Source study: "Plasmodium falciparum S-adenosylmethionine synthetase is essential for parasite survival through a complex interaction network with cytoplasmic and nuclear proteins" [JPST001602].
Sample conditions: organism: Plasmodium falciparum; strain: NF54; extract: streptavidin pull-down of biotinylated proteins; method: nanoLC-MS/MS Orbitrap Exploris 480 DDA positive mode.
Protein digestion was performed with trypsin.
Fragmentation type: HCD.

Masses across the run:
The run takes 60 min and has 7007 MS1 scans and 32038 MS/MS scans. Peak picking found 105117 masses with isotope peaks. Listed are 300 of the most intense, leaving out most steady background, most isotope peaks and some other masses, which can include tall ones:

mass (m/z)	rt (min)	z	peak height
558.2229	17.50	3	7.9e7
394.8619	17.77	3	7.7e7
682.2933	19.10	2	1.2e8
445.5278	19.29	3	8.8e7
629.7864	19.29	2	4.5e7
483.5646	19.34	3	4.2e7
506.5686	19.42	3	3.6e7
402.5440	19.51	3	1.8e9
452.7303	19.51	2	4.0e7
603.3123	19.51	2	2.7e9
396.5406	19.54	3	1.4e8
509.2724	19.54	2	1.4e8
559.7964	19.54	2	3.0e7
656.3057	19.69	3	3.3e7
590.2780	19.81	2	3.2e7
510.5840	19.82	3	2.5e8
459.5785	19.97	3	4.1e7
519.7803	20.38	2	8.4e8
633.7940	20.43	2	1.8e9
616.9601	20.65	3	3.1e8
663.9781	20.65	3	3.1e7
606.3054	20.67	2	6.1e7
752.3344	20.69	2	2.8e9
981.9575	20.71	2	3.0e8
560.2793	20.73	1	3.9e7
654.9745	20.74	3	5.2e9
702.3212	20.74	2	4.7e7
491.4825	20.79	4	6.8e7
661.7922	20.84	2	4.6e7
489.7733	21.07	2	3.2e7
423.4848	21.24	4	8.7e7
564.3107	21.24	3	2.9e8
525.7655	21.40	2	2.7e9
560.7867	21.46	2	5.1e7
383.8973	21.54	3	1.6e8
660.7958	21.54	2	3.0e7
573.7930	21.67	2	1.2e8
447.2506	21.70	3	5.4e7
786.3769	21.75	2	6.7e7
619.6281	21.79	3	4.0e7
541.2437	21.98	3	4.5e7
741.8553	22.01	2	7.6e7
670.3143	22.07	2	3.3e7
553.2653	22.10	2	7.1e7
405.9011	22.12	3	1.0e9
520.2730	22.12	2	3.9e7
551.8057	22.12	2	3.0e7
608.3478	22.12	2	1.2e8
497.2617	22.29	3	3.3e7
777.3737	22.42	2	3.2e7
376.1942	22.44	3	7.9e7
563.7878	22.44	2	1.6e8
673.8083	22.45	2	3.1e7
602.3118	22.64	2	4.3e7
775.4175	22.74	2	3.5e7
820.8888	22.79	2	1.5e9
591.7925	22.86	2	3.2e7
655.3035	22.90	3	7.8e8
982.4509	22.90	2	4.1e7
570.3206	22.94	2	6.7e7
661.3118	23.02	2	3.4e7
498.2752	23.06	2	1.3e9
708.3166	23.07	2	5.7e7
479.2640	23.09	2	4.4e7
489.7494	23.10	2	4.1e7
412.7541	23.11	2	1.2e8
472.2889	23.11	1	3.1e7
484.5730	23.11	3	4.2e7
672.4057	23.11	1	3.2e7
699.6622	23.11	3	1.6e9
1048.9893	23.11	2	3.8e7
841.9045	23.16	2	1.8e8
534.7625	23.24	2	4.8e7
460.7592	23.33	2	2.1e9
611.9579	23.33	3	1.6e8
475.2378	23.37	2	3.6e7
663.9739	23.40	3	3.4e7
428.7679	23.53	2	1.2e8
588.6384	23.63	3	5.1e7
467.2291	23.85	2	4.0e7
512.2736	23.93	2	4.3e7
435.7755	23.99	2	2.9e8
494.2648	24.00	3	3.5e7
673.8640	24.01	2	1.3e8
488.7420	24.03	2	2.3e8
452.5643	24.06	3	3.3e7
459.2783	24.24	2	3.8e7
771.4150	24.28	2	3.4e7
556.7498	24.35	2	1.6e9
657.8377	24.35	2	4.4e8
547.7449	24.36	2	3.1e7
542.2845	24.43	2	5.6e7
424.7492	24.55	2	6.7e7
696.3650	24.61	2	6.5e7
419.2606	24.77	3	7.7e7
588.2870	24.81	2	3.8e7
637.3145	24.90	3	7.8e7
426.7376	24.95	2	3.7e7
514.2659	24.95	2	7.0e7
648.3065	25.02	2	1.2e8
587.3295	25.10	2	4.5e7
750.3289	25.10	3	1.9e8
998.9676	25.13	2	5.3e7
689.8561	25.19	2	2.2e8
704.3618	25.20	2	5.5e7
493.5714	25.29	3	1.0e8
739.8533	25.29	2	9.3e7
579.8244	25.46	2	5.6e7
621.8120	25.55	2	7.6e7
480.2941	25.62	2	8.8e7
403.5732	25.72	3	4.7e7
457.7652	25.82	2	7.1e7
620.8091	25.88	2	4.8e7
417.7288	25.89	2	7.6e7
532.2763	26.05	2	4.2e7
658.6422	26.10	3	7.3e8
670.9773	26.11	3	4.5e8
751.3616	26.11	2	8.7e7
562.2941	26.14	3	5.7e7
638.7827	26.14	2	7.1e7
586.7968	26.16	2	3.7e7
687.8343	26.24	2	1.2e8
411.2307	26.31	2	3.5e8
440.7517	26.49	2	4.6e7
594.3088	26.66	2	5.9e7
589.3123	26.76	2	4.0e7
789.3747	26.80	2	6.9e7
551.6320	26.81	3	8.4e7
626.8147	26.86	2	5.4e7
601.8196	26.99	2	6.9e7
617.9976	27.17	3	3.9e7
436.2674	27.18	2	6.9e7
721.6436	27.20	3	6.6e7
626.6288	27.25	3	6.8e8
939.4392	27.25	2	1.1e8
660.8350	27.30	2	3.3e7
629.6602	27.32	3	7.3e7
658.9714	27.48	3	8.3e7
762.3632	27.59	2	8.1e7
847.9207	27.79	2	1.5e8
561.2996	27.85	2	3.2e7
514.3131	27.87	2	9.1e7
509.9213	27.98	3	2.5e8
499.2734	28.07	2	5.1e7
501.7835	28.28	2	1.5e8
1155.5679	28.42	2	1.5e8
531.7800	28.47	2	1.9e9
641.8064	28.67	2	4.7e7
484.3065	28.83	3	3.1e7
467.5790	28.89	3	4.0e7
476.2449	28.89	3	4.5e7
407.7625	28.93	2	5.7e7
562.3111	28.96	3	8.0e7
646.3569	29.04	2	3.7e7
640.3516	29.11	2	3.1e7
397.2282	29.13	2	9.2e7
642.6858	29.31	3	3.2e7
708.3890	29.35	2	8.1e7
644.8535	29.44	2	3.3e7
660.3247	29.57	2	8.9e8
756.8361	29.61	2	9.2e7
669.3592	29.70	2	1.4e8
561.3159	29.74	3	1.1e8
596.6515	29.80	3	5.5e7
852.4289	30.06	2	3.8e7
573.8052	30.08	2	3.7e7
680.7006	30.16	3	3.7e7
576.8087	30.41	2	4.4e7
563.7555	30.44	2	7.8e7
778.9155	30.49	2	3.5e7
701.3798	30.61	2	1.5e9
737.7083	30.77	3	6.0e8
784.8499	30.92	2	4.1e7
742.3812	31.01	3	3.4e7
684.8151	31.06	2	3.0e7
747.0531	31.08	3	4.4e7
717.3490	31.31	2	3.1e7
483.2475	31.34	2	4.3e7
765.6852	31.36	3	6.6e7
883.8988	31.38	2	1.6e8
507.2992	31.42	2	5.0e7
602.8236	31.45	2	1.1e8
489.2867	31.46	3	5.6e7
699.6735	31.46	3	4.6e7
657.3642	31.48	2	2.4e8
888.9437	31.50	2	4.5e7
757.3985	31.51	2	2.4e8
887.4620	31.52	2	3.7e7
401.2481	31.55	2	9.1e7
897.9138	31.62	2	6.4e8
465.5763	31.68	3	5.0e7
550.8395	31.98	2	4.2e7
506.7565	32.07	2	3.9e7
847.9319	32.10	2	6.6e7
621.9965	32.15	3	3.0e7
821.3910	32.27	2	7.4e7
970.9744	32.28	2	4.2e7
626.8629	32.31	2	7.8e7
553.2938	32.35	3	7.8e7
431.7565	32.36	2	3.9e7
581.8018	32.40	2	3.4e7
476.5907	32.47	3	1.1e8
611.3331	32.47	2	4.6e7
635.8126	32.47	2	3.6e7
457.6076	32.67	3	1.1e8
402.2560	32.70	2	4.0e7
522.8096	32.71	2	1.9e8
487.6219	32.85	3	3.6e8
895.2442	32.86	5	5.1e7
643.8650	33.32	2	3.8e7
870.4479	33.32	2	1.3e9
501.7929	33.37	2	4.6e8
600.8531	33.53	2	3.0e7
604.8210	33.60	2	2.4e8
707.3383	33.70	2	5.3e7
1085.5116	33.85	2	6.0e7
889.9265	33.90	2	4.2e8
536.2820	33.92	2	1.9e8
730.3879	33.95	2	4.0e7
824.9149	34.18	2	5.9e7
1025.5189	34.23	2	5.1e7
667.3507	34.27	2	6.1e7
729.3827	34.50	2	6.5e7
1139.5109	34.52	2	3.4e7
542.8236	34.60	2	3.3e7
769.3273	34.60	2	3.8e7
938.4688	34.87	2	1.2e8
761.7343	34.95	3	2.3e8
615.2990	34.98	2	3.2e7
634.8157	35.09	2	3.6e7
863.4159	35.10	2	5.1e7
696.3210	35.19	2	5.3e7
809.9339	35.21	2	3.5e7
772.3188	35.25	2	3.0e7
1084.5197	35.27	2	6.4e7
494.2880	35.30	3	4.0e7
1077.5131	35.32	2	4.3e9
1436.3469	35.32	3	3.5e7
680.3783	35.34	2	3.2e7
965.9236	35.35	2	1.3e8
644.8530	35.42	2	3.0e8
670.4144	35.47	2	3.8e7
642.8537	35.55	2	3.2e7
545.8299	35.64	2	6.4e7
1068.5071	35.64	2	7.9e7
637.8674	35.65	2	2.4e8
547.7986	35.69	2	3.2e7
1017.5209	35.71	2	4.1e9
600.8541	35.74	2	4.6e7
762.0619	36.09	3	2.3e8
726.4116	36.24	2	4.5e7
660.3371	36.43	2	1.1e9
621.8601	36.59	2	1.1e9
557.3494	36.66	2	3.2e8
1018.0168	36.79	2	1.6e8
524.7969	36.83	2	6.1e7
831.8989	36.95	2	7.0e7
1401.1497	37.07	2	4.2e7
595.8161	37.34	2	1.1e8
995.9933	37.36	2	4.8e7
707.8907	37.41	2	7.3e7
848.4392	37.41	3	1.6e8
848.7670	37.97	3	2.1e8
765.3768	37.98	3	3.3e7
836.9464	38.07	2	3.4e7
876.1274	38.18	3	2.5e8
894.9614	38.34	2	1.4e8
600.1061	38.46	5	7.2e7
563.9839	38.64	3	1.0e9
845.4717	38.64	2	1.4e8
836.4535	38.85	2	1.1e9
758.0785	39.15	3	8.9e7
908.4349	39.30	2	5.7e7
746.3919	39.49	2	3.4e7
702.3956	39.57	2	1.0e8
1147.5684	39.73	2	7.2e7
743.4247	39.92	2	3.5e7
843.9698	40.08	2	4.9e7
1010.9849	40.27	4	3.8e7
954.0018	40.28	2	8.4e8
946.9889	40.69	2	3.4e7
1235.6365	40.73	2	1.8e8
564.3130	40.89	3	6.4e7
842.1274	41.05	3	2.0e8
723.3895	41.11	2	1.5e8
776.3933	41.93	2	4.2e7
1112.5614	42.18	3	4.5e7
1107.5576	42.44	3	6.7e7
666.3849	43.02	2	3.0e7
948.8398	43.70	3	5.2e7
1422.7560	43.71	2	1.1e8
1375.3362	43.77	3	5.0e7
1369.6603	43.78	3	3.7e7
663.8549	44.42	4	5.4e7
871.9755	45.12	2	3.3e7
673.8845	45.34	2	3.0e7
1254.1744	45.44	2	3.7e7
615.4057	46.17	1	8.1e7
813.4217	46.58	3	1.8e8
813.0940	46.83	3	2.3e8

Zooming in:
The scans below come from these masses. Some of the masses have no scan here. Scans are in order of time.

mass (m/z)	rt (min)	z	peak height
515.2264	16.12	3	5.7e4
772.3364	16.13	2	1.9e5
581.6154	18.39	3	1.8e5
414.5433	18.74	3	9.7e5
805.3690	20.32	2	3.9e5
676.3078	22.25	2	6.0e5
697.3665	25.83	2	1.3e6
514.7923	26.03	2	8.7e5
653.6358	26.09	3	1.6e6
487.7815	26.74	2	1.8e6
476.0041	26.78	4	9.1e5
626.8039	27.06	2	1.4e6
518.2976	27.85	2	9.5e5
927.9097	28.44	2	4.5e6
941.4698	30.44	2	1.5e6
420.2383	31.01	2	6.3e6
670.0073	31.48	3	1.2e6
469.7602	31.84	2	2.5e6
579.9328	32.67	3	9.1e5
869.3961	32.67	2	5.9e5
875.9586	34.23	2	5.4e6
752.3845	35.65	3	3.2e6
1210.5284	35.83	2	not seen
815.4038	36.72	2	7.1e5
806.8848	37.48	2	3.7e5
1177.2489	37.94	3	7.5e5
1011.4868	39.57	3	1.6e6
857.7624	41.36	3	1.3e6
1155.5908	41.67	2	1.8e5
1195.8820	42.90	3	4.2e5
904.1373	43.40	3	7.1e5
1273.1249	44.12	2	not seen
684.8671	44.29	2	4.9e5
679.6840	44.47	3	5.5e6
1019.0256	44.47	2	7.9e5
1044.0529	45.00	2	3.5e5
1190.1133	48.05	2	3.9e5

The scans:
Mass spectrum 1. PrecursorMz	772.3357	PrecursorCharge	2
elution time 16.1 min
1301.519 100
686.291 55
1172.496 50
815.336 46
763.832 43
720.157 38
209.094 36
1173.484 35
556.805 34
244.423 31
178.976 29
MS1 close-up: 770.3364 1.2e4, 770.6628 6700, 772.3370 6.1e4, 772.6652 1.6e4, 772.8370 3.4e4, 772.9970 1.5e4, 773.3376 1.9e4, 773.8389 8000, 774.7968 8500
Putative peptide: NKEEDLESC[+57.0215]EYK
Estimated confidence: 0.90
Close rivals: none
Peak annotations: y10 at 1301.52, y5 at 686.29, y9 at 1172.50, y6 at 815.34, prec-NH3++ at 763.83

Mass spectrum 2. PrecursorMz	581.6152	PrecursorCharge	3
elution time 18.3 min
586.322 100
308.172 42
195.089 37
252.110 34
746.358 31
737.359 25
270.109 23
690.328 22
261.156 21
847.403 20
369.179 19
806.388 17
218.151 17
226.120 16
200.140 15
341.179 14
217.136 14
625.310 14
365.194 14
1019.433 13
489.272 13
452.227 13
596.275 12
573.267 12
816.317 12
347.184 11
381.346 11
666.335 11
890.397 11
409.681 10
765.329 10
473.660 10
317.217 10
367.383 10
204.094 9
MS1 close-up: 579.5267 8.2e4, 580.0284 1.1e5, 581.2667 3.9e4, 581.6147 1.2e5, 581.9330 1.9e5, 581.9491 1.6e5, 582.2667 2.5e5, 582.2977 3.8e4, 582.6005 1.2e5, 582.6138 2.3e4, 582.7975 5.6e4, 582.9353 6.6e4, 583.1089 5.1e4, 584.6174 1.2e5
Putative peptide: HNLPYVESHNYQNK
Estimated confidence: 0.90
Close rivals: none
Peak annotations: b2 at 252.11, y12++ at 746.36, y12-H2O++ at 737.36, y2 at 261.16, b5 at 625.31, b3 at 365.19, b10++ at 596.28, b3-H2O at 347.18, y7 at 890.40

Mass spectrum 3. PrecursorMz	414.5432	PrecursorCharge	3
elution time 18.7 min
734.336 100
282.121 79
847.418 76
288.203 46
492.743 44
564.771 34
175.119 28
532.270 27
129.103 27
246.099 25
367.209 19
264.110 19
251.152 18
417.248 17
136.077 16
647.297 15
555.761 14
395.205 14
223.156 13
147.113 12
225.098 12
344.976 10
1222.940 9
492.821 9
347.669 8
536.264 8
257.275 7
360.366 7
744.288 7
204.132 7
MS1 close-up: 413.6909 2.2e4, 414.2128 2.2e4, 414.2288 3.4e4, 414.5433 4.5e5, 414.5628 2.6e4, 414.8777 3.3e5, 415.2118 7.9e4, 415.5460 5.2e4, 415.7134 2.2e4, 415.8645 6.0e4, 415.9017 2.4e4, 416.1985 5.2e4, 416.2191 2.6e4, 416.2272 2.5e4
Putative peptide: IGSHLSDDEIR
Estimated confidence: 0.99
Close rivals: none
Peak annotations: y6 at 734.34, int(GSH) at 282.12, y7 at 847.42, y2 at 288.20, y8++ at 492.74, y10++ at 564.77, y1 at 175.12, y4 at 532.27, a4 at 367.21, int(GSH-H2O) at 264.11, int(HL) at 251.15, y3 at 417.25, y5 at 647.30, y10-H2O++ at 555.76, b4 at 395.21, int(HL-CO) at 223.16, int(SH) at 225.10, y9++ at 536.26

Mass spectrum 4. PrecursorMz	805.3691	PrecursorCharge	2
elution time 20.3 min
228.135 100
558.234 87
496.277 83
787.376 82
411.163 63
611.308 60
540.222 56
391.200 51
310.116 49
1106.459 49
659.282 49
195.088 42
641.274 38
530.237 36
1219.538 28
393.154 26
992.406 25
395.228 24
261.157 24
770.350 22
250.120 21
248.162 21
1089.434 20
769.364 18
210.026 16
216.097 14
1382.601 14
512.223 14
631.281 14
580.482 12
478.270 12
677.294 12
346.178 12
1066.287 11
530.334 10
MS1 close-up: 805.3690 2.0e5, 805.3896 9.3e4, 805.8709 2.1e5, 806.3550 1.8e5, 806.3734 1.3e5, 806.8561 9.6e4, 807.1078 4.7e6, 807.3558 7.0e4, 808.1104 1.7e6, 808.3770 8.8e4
Putative peptide: INYINNNNMEENK
Estimated confidence: 0.90
Close rivals: none
Peak annotations: b2 at 228.14, b3 at 391.20, y9 at 1106.46, y10 at 1219.54, y8 at 992.41, y2 at 261.16, y9-NH3 at 1089.43, y11 at 1382.60

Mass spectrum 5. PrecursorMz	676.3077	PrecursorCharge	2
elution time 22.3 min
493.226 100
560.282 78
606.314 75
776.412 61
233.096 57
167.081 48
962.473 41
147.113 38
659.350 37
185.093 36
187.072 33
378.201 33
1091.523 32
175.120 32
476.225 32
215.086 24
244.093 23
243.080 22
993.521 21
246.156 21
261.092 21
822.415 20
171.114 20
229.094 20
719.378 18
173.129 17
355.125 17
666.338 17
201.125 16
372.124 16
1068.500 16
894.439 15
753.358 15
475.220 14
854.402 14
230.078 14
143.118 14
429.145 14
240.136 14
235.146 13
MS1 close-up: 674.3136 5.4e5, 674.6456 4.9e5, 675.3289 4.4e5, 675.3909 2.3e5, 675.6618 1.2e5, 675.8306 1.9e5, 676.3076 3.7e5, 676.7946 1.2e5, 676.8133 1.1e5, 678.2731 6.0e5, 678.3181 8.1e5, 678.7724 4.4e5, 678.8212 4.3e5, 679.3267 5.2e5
Putative peptide: EMEGEGILN[+0.9840]GSSK
Estimated confidence: 0.99
Close rivals: none
Peak annotations: y5 at 493.23, y6 at 606.31, y8 at 776.41, a2 at 233.10, y10 at 962.47, y1 at 147.11, int(EG) at 187.07, y4 at 378.20, y11 at 1091.52, int(GEG) at 244.09, b2-H2O at 243.08, b2 at 261.09, int(GI) at 171.11, b3-H2O at 372.12, y5-H2O at 475.22, int(GI-CO) at 143.12, b4-H2O at 429.15

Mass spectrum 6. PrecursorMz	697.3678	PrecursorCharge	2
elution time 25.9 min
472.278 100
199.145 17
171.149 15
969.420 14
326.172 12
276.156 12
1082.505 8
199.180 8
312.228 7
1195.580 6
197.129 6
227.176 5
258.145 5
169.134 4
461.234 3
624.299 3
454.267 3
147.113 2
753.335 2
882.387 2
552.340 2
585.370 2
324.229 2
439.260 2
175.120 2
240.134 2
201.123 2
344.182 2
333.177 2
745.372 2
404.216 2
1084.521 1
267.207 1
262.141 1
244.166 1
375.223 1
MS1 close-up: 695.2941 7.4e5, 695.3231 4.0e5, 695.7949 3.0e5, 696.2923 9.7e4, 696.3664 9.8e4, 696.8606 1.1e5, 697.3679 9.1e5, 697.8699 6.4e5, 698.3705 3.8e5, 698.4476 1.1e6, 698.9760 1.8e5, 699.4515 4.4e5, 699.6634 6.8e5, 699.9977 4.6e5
Putative peptide: VVIISEEYGAADK
Estimated confidence: 0.99
Close rivals: none
Peak annotations: b2 at 199.15, a2 at 171.15, y9 at 969.42, y10 at 1082.51, b3 at 312.23, y11 at 1195.58, y5 at 461.23, y6 at 624.30, y1 at 147.11, y7 at 753.34, y8 at 882.39, y3 at 333.18, y4 at 404.22, y2 at 262.14

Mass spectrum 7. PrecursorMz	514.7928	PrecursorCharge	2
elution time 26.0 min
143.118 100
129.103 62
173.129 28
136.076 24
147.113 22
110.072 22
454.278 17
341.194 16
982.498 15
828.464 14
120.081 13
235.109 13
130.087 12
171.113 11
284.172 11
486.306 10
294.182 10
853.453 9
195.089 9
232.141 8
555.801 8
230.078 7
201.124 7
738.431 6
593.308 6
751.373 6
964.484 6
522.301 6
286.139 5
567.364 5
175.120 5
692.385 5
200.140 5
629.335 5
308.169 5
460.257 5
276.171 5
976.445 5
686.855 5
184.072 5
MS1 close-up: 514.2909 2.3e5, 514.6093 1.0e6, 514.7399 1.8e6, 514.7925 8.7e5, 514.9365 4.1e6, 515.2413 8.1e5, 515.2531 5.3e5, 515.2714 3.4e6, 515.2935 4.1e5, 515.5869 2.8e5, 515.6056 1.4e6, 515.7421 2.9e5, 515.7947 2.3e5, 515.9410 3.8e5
Putative peptide: SIDNLPITR
Estimated confidence: 0.90
Close rivals: none
Peak annotations: a2 at 173.13, y7 at 828.46, y4 at 486.31, b2 at 201.12, y1 at 175.12, y2 at 276.17

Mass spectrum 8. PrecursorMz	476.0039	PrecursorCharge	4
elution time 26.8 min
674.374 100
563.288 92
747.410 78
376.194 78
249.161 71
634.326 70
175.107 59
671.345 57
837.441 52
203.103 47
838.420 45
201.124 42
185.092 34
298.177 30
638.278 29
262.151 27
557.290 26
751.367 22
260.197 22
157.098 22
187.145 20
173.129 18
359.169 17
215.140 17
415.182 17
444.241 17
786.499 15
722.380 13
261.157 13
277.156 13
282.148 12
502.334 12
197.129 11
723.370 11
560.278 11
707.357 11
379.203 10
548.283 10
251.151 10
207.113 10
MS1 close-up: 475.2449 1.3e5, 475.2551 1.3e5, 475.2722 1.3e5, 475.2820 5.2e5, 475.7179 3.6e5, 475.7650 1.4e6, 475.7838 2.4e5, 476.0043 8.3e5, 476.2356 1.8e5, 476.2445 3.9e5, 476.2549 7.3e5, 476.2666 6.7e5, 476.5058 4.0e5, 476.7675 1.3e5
Putative peptide: unknown

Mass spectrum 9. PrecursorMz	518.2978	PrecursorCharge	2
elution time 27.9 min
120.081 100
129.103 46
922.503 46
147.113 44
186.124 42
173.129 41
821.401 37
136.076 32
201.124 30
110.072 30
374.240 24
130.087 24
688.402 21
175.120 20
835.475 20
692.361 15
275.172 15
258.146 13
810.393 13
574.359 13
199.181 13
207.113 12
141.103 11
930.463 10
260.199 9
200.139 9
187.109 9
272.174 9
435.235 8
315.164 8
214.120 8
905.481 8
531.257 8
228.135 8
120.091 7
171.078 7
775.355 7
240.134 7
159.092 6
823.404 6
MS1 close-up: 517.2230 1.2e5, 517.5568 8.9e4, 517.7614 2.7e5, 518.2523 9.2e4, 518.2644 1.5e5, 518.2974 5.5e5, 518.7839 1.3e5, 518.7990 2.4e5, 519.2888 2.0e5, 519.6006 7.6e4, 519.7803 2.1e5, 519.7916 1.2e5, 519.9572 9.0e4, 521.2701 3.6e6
Putative peptide: ISFNSIVQK
Estimated confidence: 0.99
Close rivals: none
Peak annotations: immonium F at 120.08, y1-H2O at 129.10, y8 at 922.50, y1 at 147.11, a2 at 173.13, b2 at 201.12, y3 at 374.24, y1-NH3 at 130.09, y6 at 688.40, y7 at 835.48, y2 at 275.17, y2-NH3 at 258.15, y5 at 574.36, int(VQ-CO) at 200.14, y8-NH3 at 905.48, b5-H2O at 531.26, int(VQ) at 228.14

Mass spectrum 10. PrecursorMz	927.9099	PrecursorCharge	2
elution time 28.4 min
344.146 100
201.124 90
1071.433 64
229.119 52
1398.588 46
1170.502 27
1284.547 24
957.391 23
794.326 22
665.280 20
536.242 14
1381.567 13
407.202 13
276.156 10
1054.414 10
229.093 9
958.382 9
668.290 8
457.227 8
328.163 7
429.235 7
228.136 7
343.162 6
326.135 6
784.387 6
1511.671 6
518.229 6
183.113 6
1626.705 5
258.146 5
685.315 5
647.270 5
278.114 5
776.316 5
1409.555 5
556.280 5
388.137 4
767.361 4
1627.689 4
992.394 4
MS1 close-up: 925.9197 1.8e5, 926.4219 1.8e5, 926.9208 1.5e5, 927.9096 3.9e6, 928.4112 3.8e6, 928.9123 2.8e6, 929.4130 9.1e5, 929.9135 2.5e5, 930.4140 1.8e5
Putative peptide: DLDINNVNYEEEMEK
Estimated confidence: 0.99
Close rivals: none
Peak annotations: b3 at 344.15, a2 at 201.12, y8 at 1071.43, b2 at 229.12, y11 at 1398.59, y9 at 1170.50, y10 at 1284.55, y7 at 957.39, y6 at 794.33, y5 at 665.28, y4 at 536.24, y11-NH3 at 1381.57, y3 at 407.20, y2 at 276.16, y8-NH3 at 1054.41, int(NN) at 229.09, b6-NH3 at 668.29, b4 at 457.23, int(NNV) at 328.16, a4 at 429.24, int(IN) at 228.14, int(DIN) at 343.16, b3-H2O at 326.14, b7 at 784.39, y12 at 1511.67, y4-H2O at 518.23, y13 at 1626.71, y2-H2O at 258.15, b6 at 685.32, y5-H2O at 647.27, int(NY) at 278.11, y6-H2O at 776.32, int(EEE) at 388.14, b7-NH3 at 767.36

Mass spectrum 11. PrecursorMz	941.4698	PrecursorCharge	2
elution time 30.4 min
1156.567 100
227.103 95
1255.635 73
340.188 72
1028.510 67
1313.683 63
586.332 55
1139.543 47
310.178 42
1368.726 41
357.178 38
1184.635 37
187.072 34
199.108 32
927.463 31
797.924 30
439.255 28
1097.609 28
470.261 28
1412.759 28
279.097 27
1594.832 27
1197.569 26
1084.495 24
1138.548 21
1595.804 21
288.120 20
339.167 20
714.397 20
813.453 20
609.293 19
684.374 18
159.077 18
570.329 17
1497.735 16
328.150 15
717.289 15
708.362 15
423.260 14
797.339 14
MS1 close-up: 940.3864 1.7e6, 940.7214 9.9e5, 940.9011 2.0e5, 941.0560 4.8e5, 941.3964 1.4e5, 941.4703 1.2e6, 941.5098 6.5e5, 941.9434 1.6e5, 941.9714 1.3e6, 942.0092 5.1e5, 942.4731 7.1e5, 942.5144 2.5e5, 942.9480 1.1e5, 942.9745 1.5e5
Putative peptide: GETPELVQTNENFIYK
Estimated confidence: 0.99
Close rivals: none
Peak annotations: y9 at 1156.57, int(PE) at 227.10, y10 at 1255.64, int(PEL) at 340.19, y8 at 1028.51, y9-NH3 at 1139.54, y2 at 310.18, y11 at 1368.73, b2 at 187.07, int(TP) at 199.11, y7 at 927.46, y13++ at 797.92, int(PELV) at 439.26, int(ELVQ) at 470.26, y13 at 1594.83, y9-H2O at 1138.55, b3 at 288.12, b6-H2O at 609.29, y5 at 684.37, a2 at 159.08, y4 at 570.33, int(ETP) at 328.15, b7-H2O at 708.36, y3 at 423.26

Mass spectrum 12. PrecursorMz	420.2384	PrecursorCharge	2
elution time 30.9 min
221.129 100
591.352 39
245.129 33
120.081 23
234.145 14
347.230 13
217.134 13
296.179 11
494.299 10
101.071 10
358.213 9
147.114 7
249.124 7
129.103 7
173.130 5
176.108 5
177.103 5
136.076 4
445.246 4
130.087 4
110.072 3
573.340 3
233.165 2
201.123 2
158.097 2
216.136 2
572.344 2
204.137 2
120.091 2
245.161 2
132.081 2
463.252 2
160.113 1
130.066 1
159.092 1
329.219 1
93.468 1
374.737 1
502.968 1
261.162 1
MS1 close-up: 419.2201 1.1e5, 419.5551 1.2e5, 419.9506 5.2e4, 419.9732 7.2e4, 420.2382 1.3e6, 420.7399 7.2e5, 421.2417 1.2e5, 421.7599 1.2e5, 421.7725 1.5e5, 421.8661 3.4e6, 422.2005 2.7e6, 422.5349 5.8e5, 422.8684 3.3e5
Putative peptide: TFPFISK
Estimated confidence: 0.99
Close rivals: none
Peak annotations: a2 at 221.13, y5 at 591.35, int(FP) at 245.13, immonium F at 120.08, y2 at 234.15, y3 at 347.23, int(FP-CO) at 217.13, y5++ at 296.18, y4 at 494.30, int(PFI) at 358.21, y1 at 147.11, b2 at 249.12, y1-H2O at 129.10, int(IS-CO) at 173.13, int(PFIS) at 445.25, y1-NH3 at 130.09, y5-H2O at 573.34, int(FI-CO) at 233.17, int(IS) at 201.12, y2-H2O at 216.14, y3-H2O at 329.22, int(FI) at 261.16

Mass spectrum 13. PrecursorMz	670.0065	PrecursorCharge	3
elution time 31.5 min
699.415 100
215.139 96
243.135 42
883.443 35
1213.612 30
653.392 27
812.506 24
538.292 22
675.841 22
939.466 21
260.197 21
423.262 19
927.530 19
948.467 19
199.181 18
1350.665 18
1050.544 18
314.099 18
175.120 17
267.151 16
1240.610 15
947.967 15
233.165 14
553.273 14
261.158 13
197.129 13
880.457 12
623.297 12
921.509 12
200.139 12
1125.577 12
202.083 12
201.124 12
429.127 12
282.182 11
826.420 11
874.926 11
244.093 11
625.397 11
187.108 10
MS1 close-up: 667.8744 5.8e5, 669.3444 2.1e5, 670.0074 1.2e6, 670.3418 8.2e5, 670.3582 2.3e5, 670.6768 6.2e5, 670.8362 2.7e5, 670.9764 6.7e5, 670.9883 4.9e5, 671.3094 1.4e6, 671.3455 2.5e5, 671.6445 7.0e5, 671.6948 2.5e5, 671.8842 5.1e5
Putative peptide: LENSTLHYEGNLVDYIK
Estimated confidence: 0.99
Close rivals: none
Peak annotations: a2 at 215.14, b2 at 243.14, y15++ at 883.44, y10 at 1213.61, y4 at 538.29, y11++ at 675.84, y2 at 260.20, y3 at 423.26, y16++ M+1 at 948.47, y11 at 1350.67, y9 at 1050.54, y16++ at 947.97, y8 at 921.51, int(NS) at 202.08, y14++ at 826.42, int(EN) at 244.09

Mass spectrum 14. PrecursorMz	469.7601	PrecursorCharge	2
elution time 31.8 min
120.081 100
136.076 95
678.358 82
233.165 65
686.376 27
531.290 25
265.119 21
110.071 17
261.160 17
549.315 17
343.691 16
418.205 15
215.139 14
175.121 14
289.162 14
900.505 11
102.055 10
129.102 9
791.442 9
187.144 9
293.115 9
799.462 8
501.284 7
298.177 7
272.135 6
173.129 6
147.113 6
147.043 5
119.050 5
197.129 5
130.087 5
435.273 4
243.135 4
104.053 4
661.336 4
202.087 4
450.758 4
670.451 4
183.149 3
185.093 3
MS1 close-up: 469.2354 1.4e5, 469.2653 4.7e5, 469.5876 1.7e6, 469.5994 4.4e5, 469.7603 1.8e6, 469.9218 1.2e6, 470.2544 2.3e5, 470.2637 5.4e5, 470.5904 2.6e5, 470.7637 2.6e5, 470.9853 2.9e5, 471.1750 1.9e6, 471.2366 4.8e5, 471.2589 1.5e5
Putative peptide: FLFIENR
Estimated confidence: 0.99
Close rivals: none
Peak annotations: immonium F at 120.08, y5 at 678.36, a2 at 233.17, y4 at 531.29, b2 at 261.16, y3 at 418.21, int(IE-CO) at 215.14, y1 at 175.12, y2 at 289.16, immonium E at 102.06, y6 at 791.44, y2-NH3 at 272.14, int(IE) at 243.14, y5-NH3 at 661.34
Probably co-isolated: YEITTIHNLFR, charge 3, m/z 469.59; its peaks: b2 at 293.12, y3 at 435.27, y4 at 549.32, y5 at 686.38, y6 at 799.46, y7 at 900.51

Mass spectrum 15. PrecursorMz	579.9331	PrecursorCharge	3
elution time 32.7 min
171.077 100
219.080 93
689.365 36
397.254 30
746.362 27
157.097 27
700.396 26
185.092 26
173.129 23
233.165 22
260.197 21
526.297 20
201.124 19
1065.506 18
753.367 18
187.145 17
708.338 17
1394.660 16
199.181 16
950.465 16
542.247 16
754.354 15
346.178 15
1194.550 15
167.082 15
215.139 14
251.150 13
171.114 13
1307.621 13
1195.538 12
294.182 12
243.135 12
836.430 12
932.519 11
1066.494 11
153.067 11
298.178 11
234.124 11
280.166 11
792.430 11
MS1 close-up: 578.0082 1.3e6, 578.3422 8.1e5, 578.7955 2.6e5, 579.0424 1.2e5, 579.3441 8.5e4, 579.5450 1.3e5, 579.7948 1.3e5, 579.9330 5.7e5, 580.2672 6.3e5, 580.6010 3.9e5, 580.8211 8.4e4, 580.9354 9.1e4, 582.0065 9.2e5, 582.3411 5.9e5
Putative peptide: DMPSLEDNFYEHLK
Estimated confidence: 0.99
Close rivals: none
Peak annotations: a2 at 219.08, y5 at 689.37, y3 at 397.25, y12++ at 746.36, y2 at 260.20, y4 at 526.30, y8 at 1065.51, y11 at 1394.66, y7 at 950.47, int(PSLED) at 542.25, y9 at 1194.55, y10 at 1307.62, y6 at 836.43, int(PSL) at 298.18, int(PSL-H2O) at 280.17

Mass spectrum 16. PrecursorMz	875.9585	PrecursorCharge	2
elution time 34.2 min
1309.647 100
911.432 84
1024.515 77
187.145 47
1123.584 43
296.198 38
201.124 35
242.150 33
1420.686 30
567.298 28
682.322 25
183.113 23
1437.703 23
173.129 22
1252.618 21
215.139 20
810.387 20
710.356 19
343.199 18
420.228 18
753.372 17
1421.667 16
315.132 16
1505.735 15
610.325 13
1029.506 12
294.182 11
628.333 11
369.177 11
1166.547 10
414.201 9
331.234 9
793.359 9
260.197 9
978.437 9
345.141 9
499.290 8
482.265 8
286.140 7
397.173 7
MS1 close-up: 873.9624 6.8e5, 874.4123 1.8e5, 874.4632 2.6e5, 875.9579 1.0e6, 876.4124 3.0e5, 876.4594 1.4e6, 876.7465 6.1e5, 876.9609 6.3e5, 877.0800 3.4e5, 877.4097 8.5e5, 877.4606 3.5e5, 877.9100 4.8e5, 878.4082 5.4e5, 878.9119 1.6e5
Putative peptide: VTIQGEVITQDFC[+57.0215]LK
Estimated confidence: 0.99
Close rivals: none
Peak annotations: y11 at 1309.65, y7 at 911.43, y8 at 1024.52, int(TI-CO) at 187.15, y9 at 1123.58, b3-H2O at 296.20, b2 at 201.12, int(IQ) at 242.15, y12-NH3 at 1420.69, y4 at 567.30, y5 at 682.32, b2-H2O at 183.11, y12 at 1437.70, a2 at 173.13, y10 at 1252.62, int(TI) at 215.14, y6 at 810.39, y12-H2O++ at 710.36, int(TIQ) at 343.20, y3 at 420.23, int(QGE) at 315.13, b6-H2O at 610.33, b6 at 628.33, int(QGEV) at 414.20, y6-NH3 at 793.36, y2 at 260.20, int(TQD) at 345.14, b5 at 499.29, b5-NH3 at 482.27, int(GEV) at 286.14

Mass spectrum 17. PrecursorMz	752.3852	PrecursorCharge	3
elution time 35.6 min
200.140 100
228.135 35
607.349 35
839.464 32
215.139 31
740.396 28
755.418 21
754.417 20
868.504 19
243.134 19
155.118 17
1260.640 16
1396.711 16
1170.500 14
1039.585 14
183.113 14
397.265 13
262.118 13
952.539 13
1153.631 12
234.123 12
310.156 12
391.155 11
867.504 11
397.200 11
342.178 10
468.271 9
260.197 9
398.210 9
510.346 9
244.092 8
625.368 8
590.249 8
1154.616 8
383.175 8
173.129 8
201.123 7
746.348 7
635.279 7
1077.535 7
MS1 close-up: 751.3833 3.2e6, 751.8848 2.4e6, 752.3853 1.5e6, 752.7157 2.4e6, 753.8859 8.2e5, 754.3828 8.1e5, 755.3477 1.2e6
Putative peptide: NINFEQINENSLVDDIHIK
Estimated confidence: 0.99
Close rivals: none
Peak annotations: a2 at 200.14, b2 at 228.14, y7 at 839.46, y6 at 740.40, y12 at 1396.71, y9 at 1039.59, int(SL-H2O) at 183.11, int(NF) at 262.12, y10 at 1153.63, int(NF-CO) at 234.12, b3 at 342.18, y2 at 260.20, y4 at 510.35, int(NE) at 244.09, y5 at 625.37, int(SL-CO) at 173.13, int(SL) at 201.12, b6 at 746.35

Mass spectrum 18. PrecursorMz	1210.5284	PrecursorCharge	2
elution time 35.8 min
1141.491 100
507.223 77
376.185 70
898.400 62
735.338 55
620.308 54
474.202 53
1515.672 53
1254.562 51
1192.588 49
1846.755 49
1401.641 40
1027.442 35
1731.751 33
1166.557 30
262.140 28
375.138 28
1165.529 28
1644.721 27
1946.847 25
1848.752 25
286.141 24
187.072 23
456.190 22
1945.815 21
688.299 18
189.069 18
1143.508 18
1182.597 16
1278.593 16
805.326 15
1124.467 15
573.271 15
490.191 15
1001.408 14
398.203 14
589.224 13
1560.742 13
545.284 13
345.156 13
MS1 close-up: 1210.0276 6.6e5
Putative peptide: VGMGEVDSENFINEYDIMNDK with an M+1 precursor
Estimated confidence: 0.99
Close rivals: none
Peak annotations: y9 at 1141.49, y4 at 507.22, y3 at 376.19, y7 at 898.40, y6 at 735.34, y5 at 620.31, b5 at 474.20, y12 at 1515.67, y10 at 1254.56, y15 at 1846.76, y11 at 1401.64, y8 at 1027.44, y14 at 1731.75, y2 at 262.14, y13 at 1644.72, int(GEV) at 286.14, int(GE) at 187.07, b5-H2O at 456.19, y16 at 1945.82, b7 at 688.30, int(GM) at 189.07, y9-NH3 at 1124.47, b6 at 573.27, y4-NH3 at 490.19, b10-NH3 at 1001.41, b4 at 345.16

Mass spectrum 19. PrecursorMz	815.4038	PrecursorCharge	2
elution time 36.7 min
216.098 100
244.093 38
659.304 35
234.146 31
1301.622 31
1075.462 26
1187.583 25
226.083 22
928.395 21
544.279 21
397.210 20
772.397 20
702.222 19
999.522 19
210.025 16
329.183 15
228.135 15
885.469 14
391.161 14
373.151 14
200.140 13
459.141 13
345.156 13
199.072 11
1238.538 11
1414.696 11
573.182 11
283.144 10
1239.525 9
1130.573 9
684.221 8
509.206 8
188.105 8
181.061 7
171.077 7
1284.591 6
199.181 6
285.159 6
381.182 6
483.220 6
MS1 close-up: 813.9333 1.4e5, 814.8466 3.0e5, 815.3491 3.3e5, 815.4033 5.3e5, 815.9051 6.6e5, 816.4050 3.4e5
Putative peptide: TNLNGMNLIDFYSK
Estimated confidence: 0.99
Close rivals: none
Peak annotations: b2 at 216.10, y5 at 659.30, y2 at 234.15, y11 at 1301.62, y10 at 1187.58, y4 at 544.28, y3 at 397.21, y6 at 772.40, y8 at 999.52, b3 at 329.18, int(NL) at 228.14, y7 at 885.47, int(NL-CO) at 200.14, b2-NH3 at 199.07, y12 at 1414.70, y9 at 1130.57, a2 at 188.11, y11-NH3 at 1284.59, int(LNG) at 285.16, b5-NH3 at 483.22

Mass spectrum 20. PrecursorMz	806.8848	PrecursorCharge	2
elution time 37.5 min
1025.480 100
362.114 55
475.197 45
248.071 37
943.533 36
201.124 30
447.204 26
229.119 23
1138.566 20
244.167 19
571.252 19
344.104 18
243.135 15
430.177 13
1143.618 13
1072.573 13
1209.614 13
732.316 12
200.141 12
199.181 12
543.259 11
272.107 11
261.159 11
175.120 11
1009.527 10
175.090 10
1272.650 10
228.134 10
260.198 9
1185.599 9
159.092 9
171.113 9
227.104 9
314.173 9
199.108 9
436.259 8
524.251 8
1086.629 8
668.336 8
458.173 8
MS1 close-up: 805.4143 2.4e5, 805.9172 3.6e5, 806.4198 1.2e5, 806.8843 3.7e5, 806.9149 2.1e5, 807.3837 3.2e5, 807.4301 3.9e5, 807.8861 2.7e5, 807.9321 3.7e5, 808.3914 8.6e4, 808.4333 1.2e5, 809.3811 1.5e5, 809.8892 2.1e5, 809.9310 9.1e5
Putative peptide: C[+57.0215]SNIIPEMTMAAFK
Estimated confidence: 0.90
Close rivals: none
Peak annotations: y9 at 1025.48, b3 at 362.11, b4 at 475.20, b2 at 248.07, a4 at 447.20, y10 at 1138.57, b5-NH3 at 571.25, b3-H2O at 344.10, int(NI-CO) at 200.14, int(NI) at 228.13, int(PE) at 227.10, int(PE-CO) at 199.11, y4 at 436.26, b4-NH3 at 458.17

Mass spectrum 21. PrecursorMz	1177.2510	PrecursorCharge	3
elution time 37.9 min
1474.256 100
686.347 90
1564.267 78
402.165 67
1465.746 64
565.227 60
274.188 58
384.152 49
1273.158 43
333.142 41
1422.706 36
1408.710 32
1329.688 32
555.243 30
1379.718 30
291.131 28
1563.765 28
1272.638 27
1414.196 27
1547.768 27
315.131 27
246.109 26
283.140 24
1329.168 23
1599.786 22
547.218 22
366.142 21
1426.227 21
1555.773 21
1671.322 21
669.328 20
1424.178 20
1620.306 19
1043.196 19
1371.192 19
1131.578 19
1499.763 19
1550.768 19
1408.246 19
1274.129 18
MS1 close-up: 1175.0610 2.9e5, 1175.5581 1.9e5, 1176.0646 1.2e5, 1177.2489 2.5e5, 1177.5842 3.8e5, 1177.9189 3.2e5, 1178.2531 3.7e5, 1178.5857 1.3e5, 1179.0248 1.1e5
Putative peptide: unknown

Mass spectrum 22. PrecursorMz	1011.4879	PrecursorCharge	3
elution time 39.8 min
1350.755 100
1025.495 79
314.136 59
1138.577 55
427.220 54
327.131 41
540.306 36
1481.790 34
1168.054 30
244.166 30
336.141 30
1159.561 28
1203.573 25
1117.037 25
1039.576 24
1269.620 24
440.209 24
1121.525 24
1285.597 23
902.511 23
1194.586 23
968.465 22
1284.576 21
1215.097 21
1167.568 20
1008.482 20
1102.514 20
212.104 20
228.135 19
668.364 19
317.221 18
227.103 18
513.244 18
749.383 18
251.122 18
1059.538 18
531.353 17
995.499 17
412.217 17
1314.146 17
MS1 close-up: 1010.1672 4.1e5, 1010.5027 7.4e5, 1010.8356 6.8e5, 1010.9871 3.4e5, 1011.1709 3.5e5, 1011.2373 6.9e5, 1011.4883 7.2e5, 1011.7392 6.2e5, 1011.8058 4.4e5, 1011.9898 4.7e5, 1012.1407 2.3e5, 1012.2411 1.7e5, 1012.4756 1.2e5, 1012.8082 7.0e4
Putative peptide: IM[+15.9949]FGYATDETENYMPLTHHYATLLGK
Estimated confidence: 0.90
Close rivals: none
Peak annotations: y12 at 1350.76, y13 at 1481.79, y19++ at 1117.04, y9 at 1039.58, y8 at 902.51, y21-NH3++ at 1194.59, y20++ at 1167.57, y3 at 317.22, y18++ at 1059.54, y5 at 531.35

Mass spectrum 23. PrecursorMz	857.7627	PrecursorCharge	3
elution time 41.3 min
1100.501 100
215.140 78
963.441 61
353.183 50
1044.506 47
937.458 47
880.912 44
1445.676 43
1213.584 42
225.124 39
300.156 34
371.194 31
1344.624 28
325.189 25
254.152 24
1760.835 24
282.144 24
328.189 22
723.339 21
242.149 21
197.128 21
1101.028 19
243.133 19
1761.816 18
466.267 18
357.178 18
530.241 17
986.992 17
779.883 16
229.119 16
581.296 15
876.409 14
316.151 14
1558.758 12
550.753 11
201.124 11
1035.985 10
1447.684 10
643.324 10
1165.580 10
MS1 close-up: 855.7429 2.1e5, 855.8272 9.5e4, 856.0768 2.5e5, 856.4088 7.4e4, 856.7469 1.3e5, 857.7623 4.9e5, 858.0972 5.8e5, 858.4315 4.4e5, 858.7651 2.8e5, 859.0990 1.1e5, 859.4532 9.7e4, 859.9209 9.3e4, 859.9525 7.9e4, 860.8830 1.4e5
Putative peptide: ELGAIDVISDITMIHSENEEISR
Estimated confidence: 0.99
Close rivals: none
Peak annotations: y9 at 1100.50, a2 at 215.14, y8 at 963.44, b4-H2O at 353.18, y18++ at 1044.51, y16++ at 937.46, y15++ at 880.91, y12 at 1445.68, y10 at 1213.58, b2-H2O at 225.12, b3 at 300.16, b4 at 371.19, y11 at 1344.62, b3-H2O at 282.14, int(IDV) at 328.19, y12++ at 723.34, int(LGA) at 242.15, b2 at 243.13, b5-H2O at 466.27, int(GAID) at 357.18, y17++ at 986.99, y13++ at 779.88, int(ID) at 229.12, b6-H2O at 581.30, y7 at 876.41, int(ISD) at 316.15, y13 at 1558.76, y9++ at 550.75, int(IS) at 201.12, y18-NH3++ at 1035.99

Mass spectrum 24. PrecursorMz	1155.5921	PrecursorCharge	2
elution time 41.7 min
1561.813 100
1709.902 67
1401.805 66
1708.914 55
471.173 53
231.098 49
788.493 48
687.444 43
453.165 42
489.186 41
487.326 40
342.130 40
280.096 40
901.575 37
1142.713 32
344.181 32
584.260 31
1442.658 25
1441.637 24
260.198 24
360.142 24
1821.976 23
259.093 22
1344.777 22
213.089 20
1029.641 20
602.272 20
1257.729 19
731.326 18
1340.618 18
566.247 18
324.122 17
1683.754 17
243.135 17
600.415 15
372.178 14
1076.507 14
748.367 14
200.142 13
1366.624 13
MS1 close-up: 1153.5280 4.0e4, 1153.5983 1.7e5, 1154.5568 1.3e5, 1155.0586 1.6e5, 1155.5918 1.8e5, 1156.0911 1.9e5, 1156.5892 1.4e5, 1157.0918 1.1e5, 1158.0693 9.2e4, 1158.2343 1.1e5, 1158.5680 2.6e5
Putative peptide: EETELFC[+57.0215]GSDLQITSINILK
Estimated confidence: 0.90
Close rivals: none
Peak annotations: y14 at 1561.81, y13 at 1401.81, y15 at 1708.91, b4-H2O at 471.17, a2 at 231.10, y7 at 788.49, y6 at 687.44, b4 at 489.19, y4 at 487.33, b3-H2O at 342.13, y8 at 901.58, y10 at 1142.71, int(TEL) at 344.18, b5-H2O at 584.26, y2 at 260.20, b3 at 360.14, y16 at 1821.98, b2 at 259.09, y12 at 1344.78, y9 at 1029.64, b5 at 602.27, y11 at 1257.73, b6-H2O at 731.33, int(EL) at 243.14, y5 at 600.42

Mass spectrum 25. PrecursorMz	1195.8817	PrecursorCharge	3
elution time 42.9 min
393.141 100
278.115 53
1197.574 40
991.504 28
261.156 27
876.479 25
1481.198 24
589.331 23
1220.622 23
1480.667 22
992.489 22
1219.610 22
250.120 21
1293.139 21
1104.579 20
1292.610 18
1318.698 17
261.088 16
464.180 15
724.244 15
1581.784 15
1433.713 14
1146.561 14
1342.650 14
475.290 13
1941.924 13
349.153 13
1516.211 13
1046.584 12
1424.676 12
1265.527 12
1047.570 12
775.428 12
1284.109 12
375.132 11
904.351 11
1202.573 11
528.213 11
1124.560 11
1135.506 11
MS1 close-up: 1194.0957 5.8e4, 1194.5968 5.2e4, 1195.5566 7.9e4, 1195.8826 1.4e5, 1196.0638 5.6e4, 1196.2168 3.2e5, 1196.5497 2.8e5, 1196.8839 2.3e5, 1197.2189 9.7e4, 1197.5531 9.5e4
Putative peptide: YNDYANYVYETLHNNMFDVDLDTSVNTLNK
Estimated confidence: 0.90
Close rivals: none
Peak annotations: b3 at 393.14, b2 at 278.12, y9 at 991.50, y2 at 261.16, y8 at 876.48, y5 at 589.33, y11 M+1 at 1220.62, y11 at 1219.61, a2 at 250.12, y10 at 1104.58, y12 at 1318.70, b2-NH3 at 261.09, int(NDYA) at 464.18, y13 at 1433.71, y4 at 475.29, int(YAN) at 349.15, y7 at 775.43, b3-H2O at 375.13, b7 at 904.35, y11-NH3 at 1202.57

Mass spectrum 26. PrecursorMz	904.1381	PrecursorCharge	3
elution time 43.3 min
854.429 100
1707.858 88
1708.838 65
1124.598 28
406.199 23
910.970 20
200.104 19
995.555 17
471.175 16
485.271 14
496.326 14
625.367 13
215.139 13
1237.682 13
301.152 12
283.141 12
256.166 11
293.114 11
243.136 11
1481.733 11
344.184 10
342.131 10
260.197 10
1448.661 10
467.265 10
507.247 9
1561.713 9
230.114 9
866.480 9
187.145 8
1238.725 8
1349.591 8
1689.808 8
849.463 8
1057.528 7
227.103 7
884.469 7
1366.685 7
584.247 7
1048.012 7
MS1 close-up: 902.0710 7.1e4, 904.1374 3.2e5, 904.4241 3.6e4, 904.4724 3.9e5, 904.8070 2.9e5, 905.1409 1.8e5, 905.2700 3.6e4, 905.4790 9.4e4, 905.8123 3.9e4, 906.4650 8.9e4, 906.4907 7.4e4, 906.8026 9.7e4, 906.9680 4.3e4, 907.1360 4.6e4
Putative peptide: AIAQTIEYLPEDEIEEQLEHVIK
Estimated confidence: 0.99
Close rivals: none
Peak annotations: y14++ at 854.43, y14 at 1707.86, y9 at 1124.60, int(IEY) at 406.20, y15++ at 910.97, int(AQ) at 200.10, y8 at 995.56, int(PEDE) at 471.18, b5 at 485.27, y4 at 496.33, y5 at 625.37, int(TI) at 215.14, y10 at 1237.68, int(AQT) at 301.15, int(AQT-H2O) at 283.14, b3 at 256.17, int(EY) at 293.11, int(IE) at 243.14, int(TIE) at 344.18, int(PED) at 342.13, y2 at 260.20, b5-H2O at 467.27, int(TIEY) at 507.25, int(QT) at 230.11, int(TI-CO) at 187.15, int(PE) at 227.10, y17-H2O++ at 1048.01

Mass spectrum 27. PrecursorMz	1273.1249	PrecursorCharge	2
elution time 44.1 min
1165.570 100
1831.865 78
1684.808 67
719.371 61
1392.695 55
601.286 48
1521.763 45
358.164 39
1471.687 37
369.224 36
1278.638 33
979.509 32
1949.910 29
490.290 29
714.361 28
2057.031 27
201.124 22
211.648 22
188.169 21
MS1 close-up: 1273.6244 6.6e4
Putative peptide: DIKDEIFYENIGEFINDEITK
Estimated confidence: 0.99
Close rivals: none
Peak annotations: y10 at 1165.57, y15 at 1831.87, y14 at 1684.81, y6 at 719.37, y12 at 1392.70, b5 at 601.29, y13 at 1521.76, y11 at 1278.64, y8 at 979.51, y4 at 490.29, b6 at 714.36, a2 at 201.12

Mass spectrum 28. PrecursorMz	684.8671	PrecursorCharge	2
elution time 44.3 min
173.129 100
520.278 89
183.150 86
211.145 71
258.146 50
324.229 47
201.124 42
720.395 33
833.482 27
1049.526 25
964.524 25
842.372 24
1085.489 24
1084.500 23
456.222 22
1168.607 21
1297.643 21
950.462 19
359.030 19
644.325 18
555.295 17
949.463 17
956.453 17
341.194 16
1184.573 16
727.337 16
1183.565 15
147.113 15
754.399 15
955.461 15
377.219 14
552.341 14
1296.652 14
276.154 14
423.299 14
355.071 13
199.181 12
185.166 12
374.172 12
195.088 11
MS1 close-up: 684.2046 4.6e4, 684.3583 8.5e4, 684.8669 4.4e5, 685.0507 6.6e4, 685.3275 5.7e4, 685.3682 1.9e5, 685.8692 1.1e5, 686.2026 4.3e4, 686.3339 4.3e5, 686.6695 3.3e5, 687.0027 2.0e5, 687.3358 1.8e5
Putative peptide: SLGFMISLPFEK
Estimated confidence: 0.99
Close rivals: none
Peak annotations: a2 at 173.13, y4 at 520.28, b3 at 258.15, b2 at 201.12, y6 at 720.40, y7 at 833.48, y8 at 964.52, y10 at 1168.61, y1 at 147.11, y2 at 276.15, int(PFE) at 374.17

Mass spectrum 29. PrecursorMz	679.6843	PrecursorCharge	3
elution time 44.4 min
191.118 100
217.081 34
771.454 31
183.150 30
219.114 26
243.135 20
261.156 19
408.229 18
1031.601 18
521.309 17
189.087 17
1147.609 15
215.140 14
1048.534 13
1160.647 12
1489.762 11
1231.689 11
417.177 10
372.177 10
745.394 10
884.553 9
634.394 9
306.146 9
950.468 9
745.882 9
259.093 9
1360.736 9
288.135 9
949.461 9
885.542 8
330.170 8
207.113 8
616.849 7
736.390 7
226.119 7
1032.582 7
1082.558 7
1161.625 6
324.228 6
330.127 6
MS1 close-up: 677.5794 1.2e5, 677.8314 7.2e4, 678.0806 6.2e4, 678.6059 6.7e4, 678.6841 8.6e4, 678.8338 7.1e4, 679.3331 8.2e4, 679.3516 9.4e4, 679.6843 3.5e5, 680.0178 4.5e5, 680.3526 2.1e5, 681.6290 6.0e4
Putative peptide: AFSELEEAEFIHILFNK
Estimated confidence: 0.99
Close rivals: none
Peak annotations: a2 at 191.12, int(SE) at 217.08, y6 at 771.45, b2 at 219.11, int(EL) at 243.14, y2 at 261.16, y3 at 408.23, y8 at 1031.60, y4 at 521.31, int(SE-CO) at 189.09, int(EL-CO) at 215.14, y9 at 1160.65, y12 at 1489.76, y10 at 1231.69, b4-H2O at 417.18, int(ELE) at 372.18, y12++ at 745.39, y7 at 884.55, y5 at 634.39, b3 at 306.15, int(EE) at 259.09, y11 at 1360.74, b3-H2O at 288.14, int(SEL) at 330.17, y12-H2O++ at 736.39

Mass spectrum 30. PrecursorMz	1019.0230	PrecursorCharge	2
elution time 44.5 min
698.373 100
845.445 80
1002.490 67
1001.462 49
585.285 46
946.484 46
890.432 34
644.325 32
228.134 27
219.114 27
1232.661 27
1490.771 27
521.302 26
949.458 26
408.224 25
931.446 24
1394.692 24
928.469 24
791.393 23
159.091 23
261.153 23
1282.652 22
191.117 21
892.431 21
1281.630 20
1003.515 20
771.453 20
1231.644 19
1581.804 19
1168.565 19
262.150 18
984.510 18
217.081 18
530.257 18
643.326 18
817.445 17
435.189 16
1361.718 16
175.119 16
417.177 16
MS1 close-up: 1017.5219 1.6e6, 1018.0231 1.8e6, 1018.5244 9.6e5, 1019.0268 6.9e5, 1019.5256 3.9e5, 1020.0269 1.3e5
Same neutral mass as scan 29, in a different charge state and at about the same time. The peaks in common include that scan's b2, y2, y3, y4 and y6.
Putative peptide: AFSELEEAEFIHILFNK
Estimated confidence: 0.90
Close rivals: none
Peak annotations: b2 at 219.11, y4 at 521.30, y3 at 408.22, y2 at 261.15, a2 at 191.12, y6 at 771.45, b5-H2O at 530.26, b4 at 435.19, b4-H2O at 417.18

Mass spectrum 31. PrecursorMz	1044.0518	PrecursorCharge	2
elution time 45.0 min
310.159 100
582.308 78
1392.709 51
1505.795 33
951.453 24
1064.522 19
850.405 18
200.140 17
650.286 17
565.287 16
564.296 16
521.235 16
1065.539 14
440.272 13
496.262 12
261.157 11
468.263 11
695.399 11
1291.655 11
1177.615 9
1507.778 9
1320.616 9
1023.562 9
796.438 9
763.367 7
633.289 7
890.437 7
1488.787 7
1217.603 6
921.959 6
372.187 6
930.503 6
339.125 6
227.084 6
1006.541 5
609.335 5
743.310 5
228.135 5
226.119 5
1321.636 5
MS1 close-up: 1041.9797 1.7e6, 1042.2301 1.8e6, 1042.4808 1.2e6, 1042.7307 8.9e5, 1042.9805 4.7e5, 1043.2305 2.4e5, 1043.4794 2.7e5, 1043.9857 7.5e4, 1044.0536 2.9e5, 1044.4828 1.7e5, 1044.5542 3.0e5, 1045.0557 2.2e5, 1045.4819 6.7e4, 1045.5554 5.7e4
Putative peptide: NLK[+226.0776]ITNLLTSIEMENK
Estimated confidence: 0.90
Close rivals: none
Peak annotations: b3 at 582.31, y12 at 1392.71, y13 at 1505.80, y8 at 951.45, y9 at 1064.52, y7 at 850.41, a2 at 200.14, y5 at 650.29, b3-NH3 at 565.29, b3-H2O at 564.30, y4 at 521.24, int(LK[+226.0776]-CO) at 440.27, y2 at 261.16, int(LK[+226.0776]) at 468.26, b4 at 695.40, y11 at 1291.66, y10 at 1177.62, b7 at 1023.56, b5 at 796.44, y6 at 763.37, y13-NH3 at 1488.79, y14-NH3++ at 921.96, y3-H2O at 372.19, y14++ at 930.50, b7-NH3 at 1006.54, b2 at 228.14

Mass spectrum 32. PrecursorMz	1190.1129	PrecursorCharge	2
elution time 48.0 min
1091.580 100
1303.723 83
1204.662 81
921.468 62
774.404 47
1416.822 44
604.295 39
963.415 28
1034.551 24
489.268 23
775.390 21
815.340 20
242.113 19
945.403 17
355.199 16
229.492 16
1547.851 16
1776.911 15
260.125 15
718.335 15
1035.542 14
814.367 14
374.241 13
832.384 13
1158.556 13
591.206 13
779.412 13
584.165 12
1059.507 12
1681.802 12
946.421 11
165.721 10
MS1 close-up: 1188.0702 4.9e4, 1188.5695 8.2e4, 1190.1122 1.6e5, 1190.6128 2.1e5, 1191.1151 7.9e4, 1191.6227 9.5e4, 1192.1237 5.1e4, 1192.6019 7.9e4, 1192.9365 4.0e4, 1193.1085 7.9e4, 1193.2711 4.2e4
Putative peptide: TGTLTEDNMIVLGLFGLDDNLK
Estimated confidence: 0.99
Close rivals: none
Peak annotations: y10 at 1091.58, y12 at 1303.72, y11 at 1204.66, y8 at 921.47, y7 at 774.40, y13 at 1416.82, y5 at 604.30, b9 at 963.42, y9 at 1034.55, y4 at 489.27, b8-NH3 at 815.34, b3-H2O at 242.11, b9-H2O at 945.40, b4-H2O at 355.20, y14 at 1547.85, y16 at 1776.91, b3 at 260.13, b7 at 718.34, b8-H2O at 814.37, y3 at 374.24, b8 at 832.38, b11-NH3 at 1158.56

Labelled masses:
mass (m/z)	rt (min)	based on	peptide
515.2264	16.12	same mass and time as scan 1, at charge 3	NKEEDLESC[+57.0215]EYK
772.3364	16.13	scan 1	NKEEDLESC[+57.0215]EYK
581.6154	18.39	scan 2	HNLPYVESHNYQNK
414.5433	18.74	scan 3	IGSHLSDDEIR
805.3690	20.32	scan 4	INYINNNNMEENK
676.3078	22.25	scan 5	EMEGEGILN[+0.9840]GSSK
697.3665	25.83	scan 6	VVIISEEYGAADK
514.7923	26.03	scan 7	SIDNLPITR
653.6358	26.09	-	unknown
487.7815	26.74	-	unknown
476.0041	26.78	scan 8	unknown
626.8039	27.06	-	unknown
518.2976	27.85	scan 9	ISFNSIVQK
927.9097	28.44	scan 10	DLDINNVNYEEEMEK
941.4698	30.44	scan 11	GETPELVQTNENFIYK
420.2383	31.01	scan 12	TFPFISK
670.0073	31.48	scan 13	LENSTLHYEGNLVDYIK
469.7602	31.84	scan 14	FLFIENR
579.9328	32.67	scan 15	DMPSLEDNFYEHLK
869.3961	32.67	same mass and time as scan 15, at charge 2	DMPSLEDNFYEHLK
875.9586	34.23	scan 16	VTIQGEVITQDFC[+57.0215]LK
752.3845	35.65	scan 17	NINFEQINENSLVDDIHIK
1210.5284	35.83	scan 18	VGMGEVDSENFINEYDIMNDK with an M+1 precursor
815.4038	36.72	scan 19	TNLNGMNLIDFYSK
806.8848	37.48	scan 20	C[+57.0215]SNIIPEMTMAAFK
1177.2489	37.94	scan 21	unknown
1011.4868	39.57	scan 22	IM[+15.9949]FGYATDETENYMPLTHHYATLLGK
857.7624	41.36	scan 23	ELGAIDVISDITMIHSENEEISR
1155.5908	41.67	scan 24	EETELFC[+57.0215]GSDLQITSINILK
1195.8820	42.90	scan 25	YNDYANYVYETLHNNMFDVDLDTSVNTLNK
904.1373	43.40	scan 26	AIAQTIEYLPEDEIEEQLEHVIK
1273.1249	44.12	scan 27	DIKDEIFYENIGEFINDEITK
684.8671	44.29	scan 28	SLGFMISLPFEK
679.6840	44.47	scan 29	AFSELEEAEFIHILFNK
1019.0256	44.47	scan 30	AFSELEEAEFIHILFNK
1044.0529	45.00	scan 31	NLK[+226.0776]ITNLLTSIEMENK
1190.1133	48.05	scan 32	TGTLTEDNMIVLGLFGLDDNLK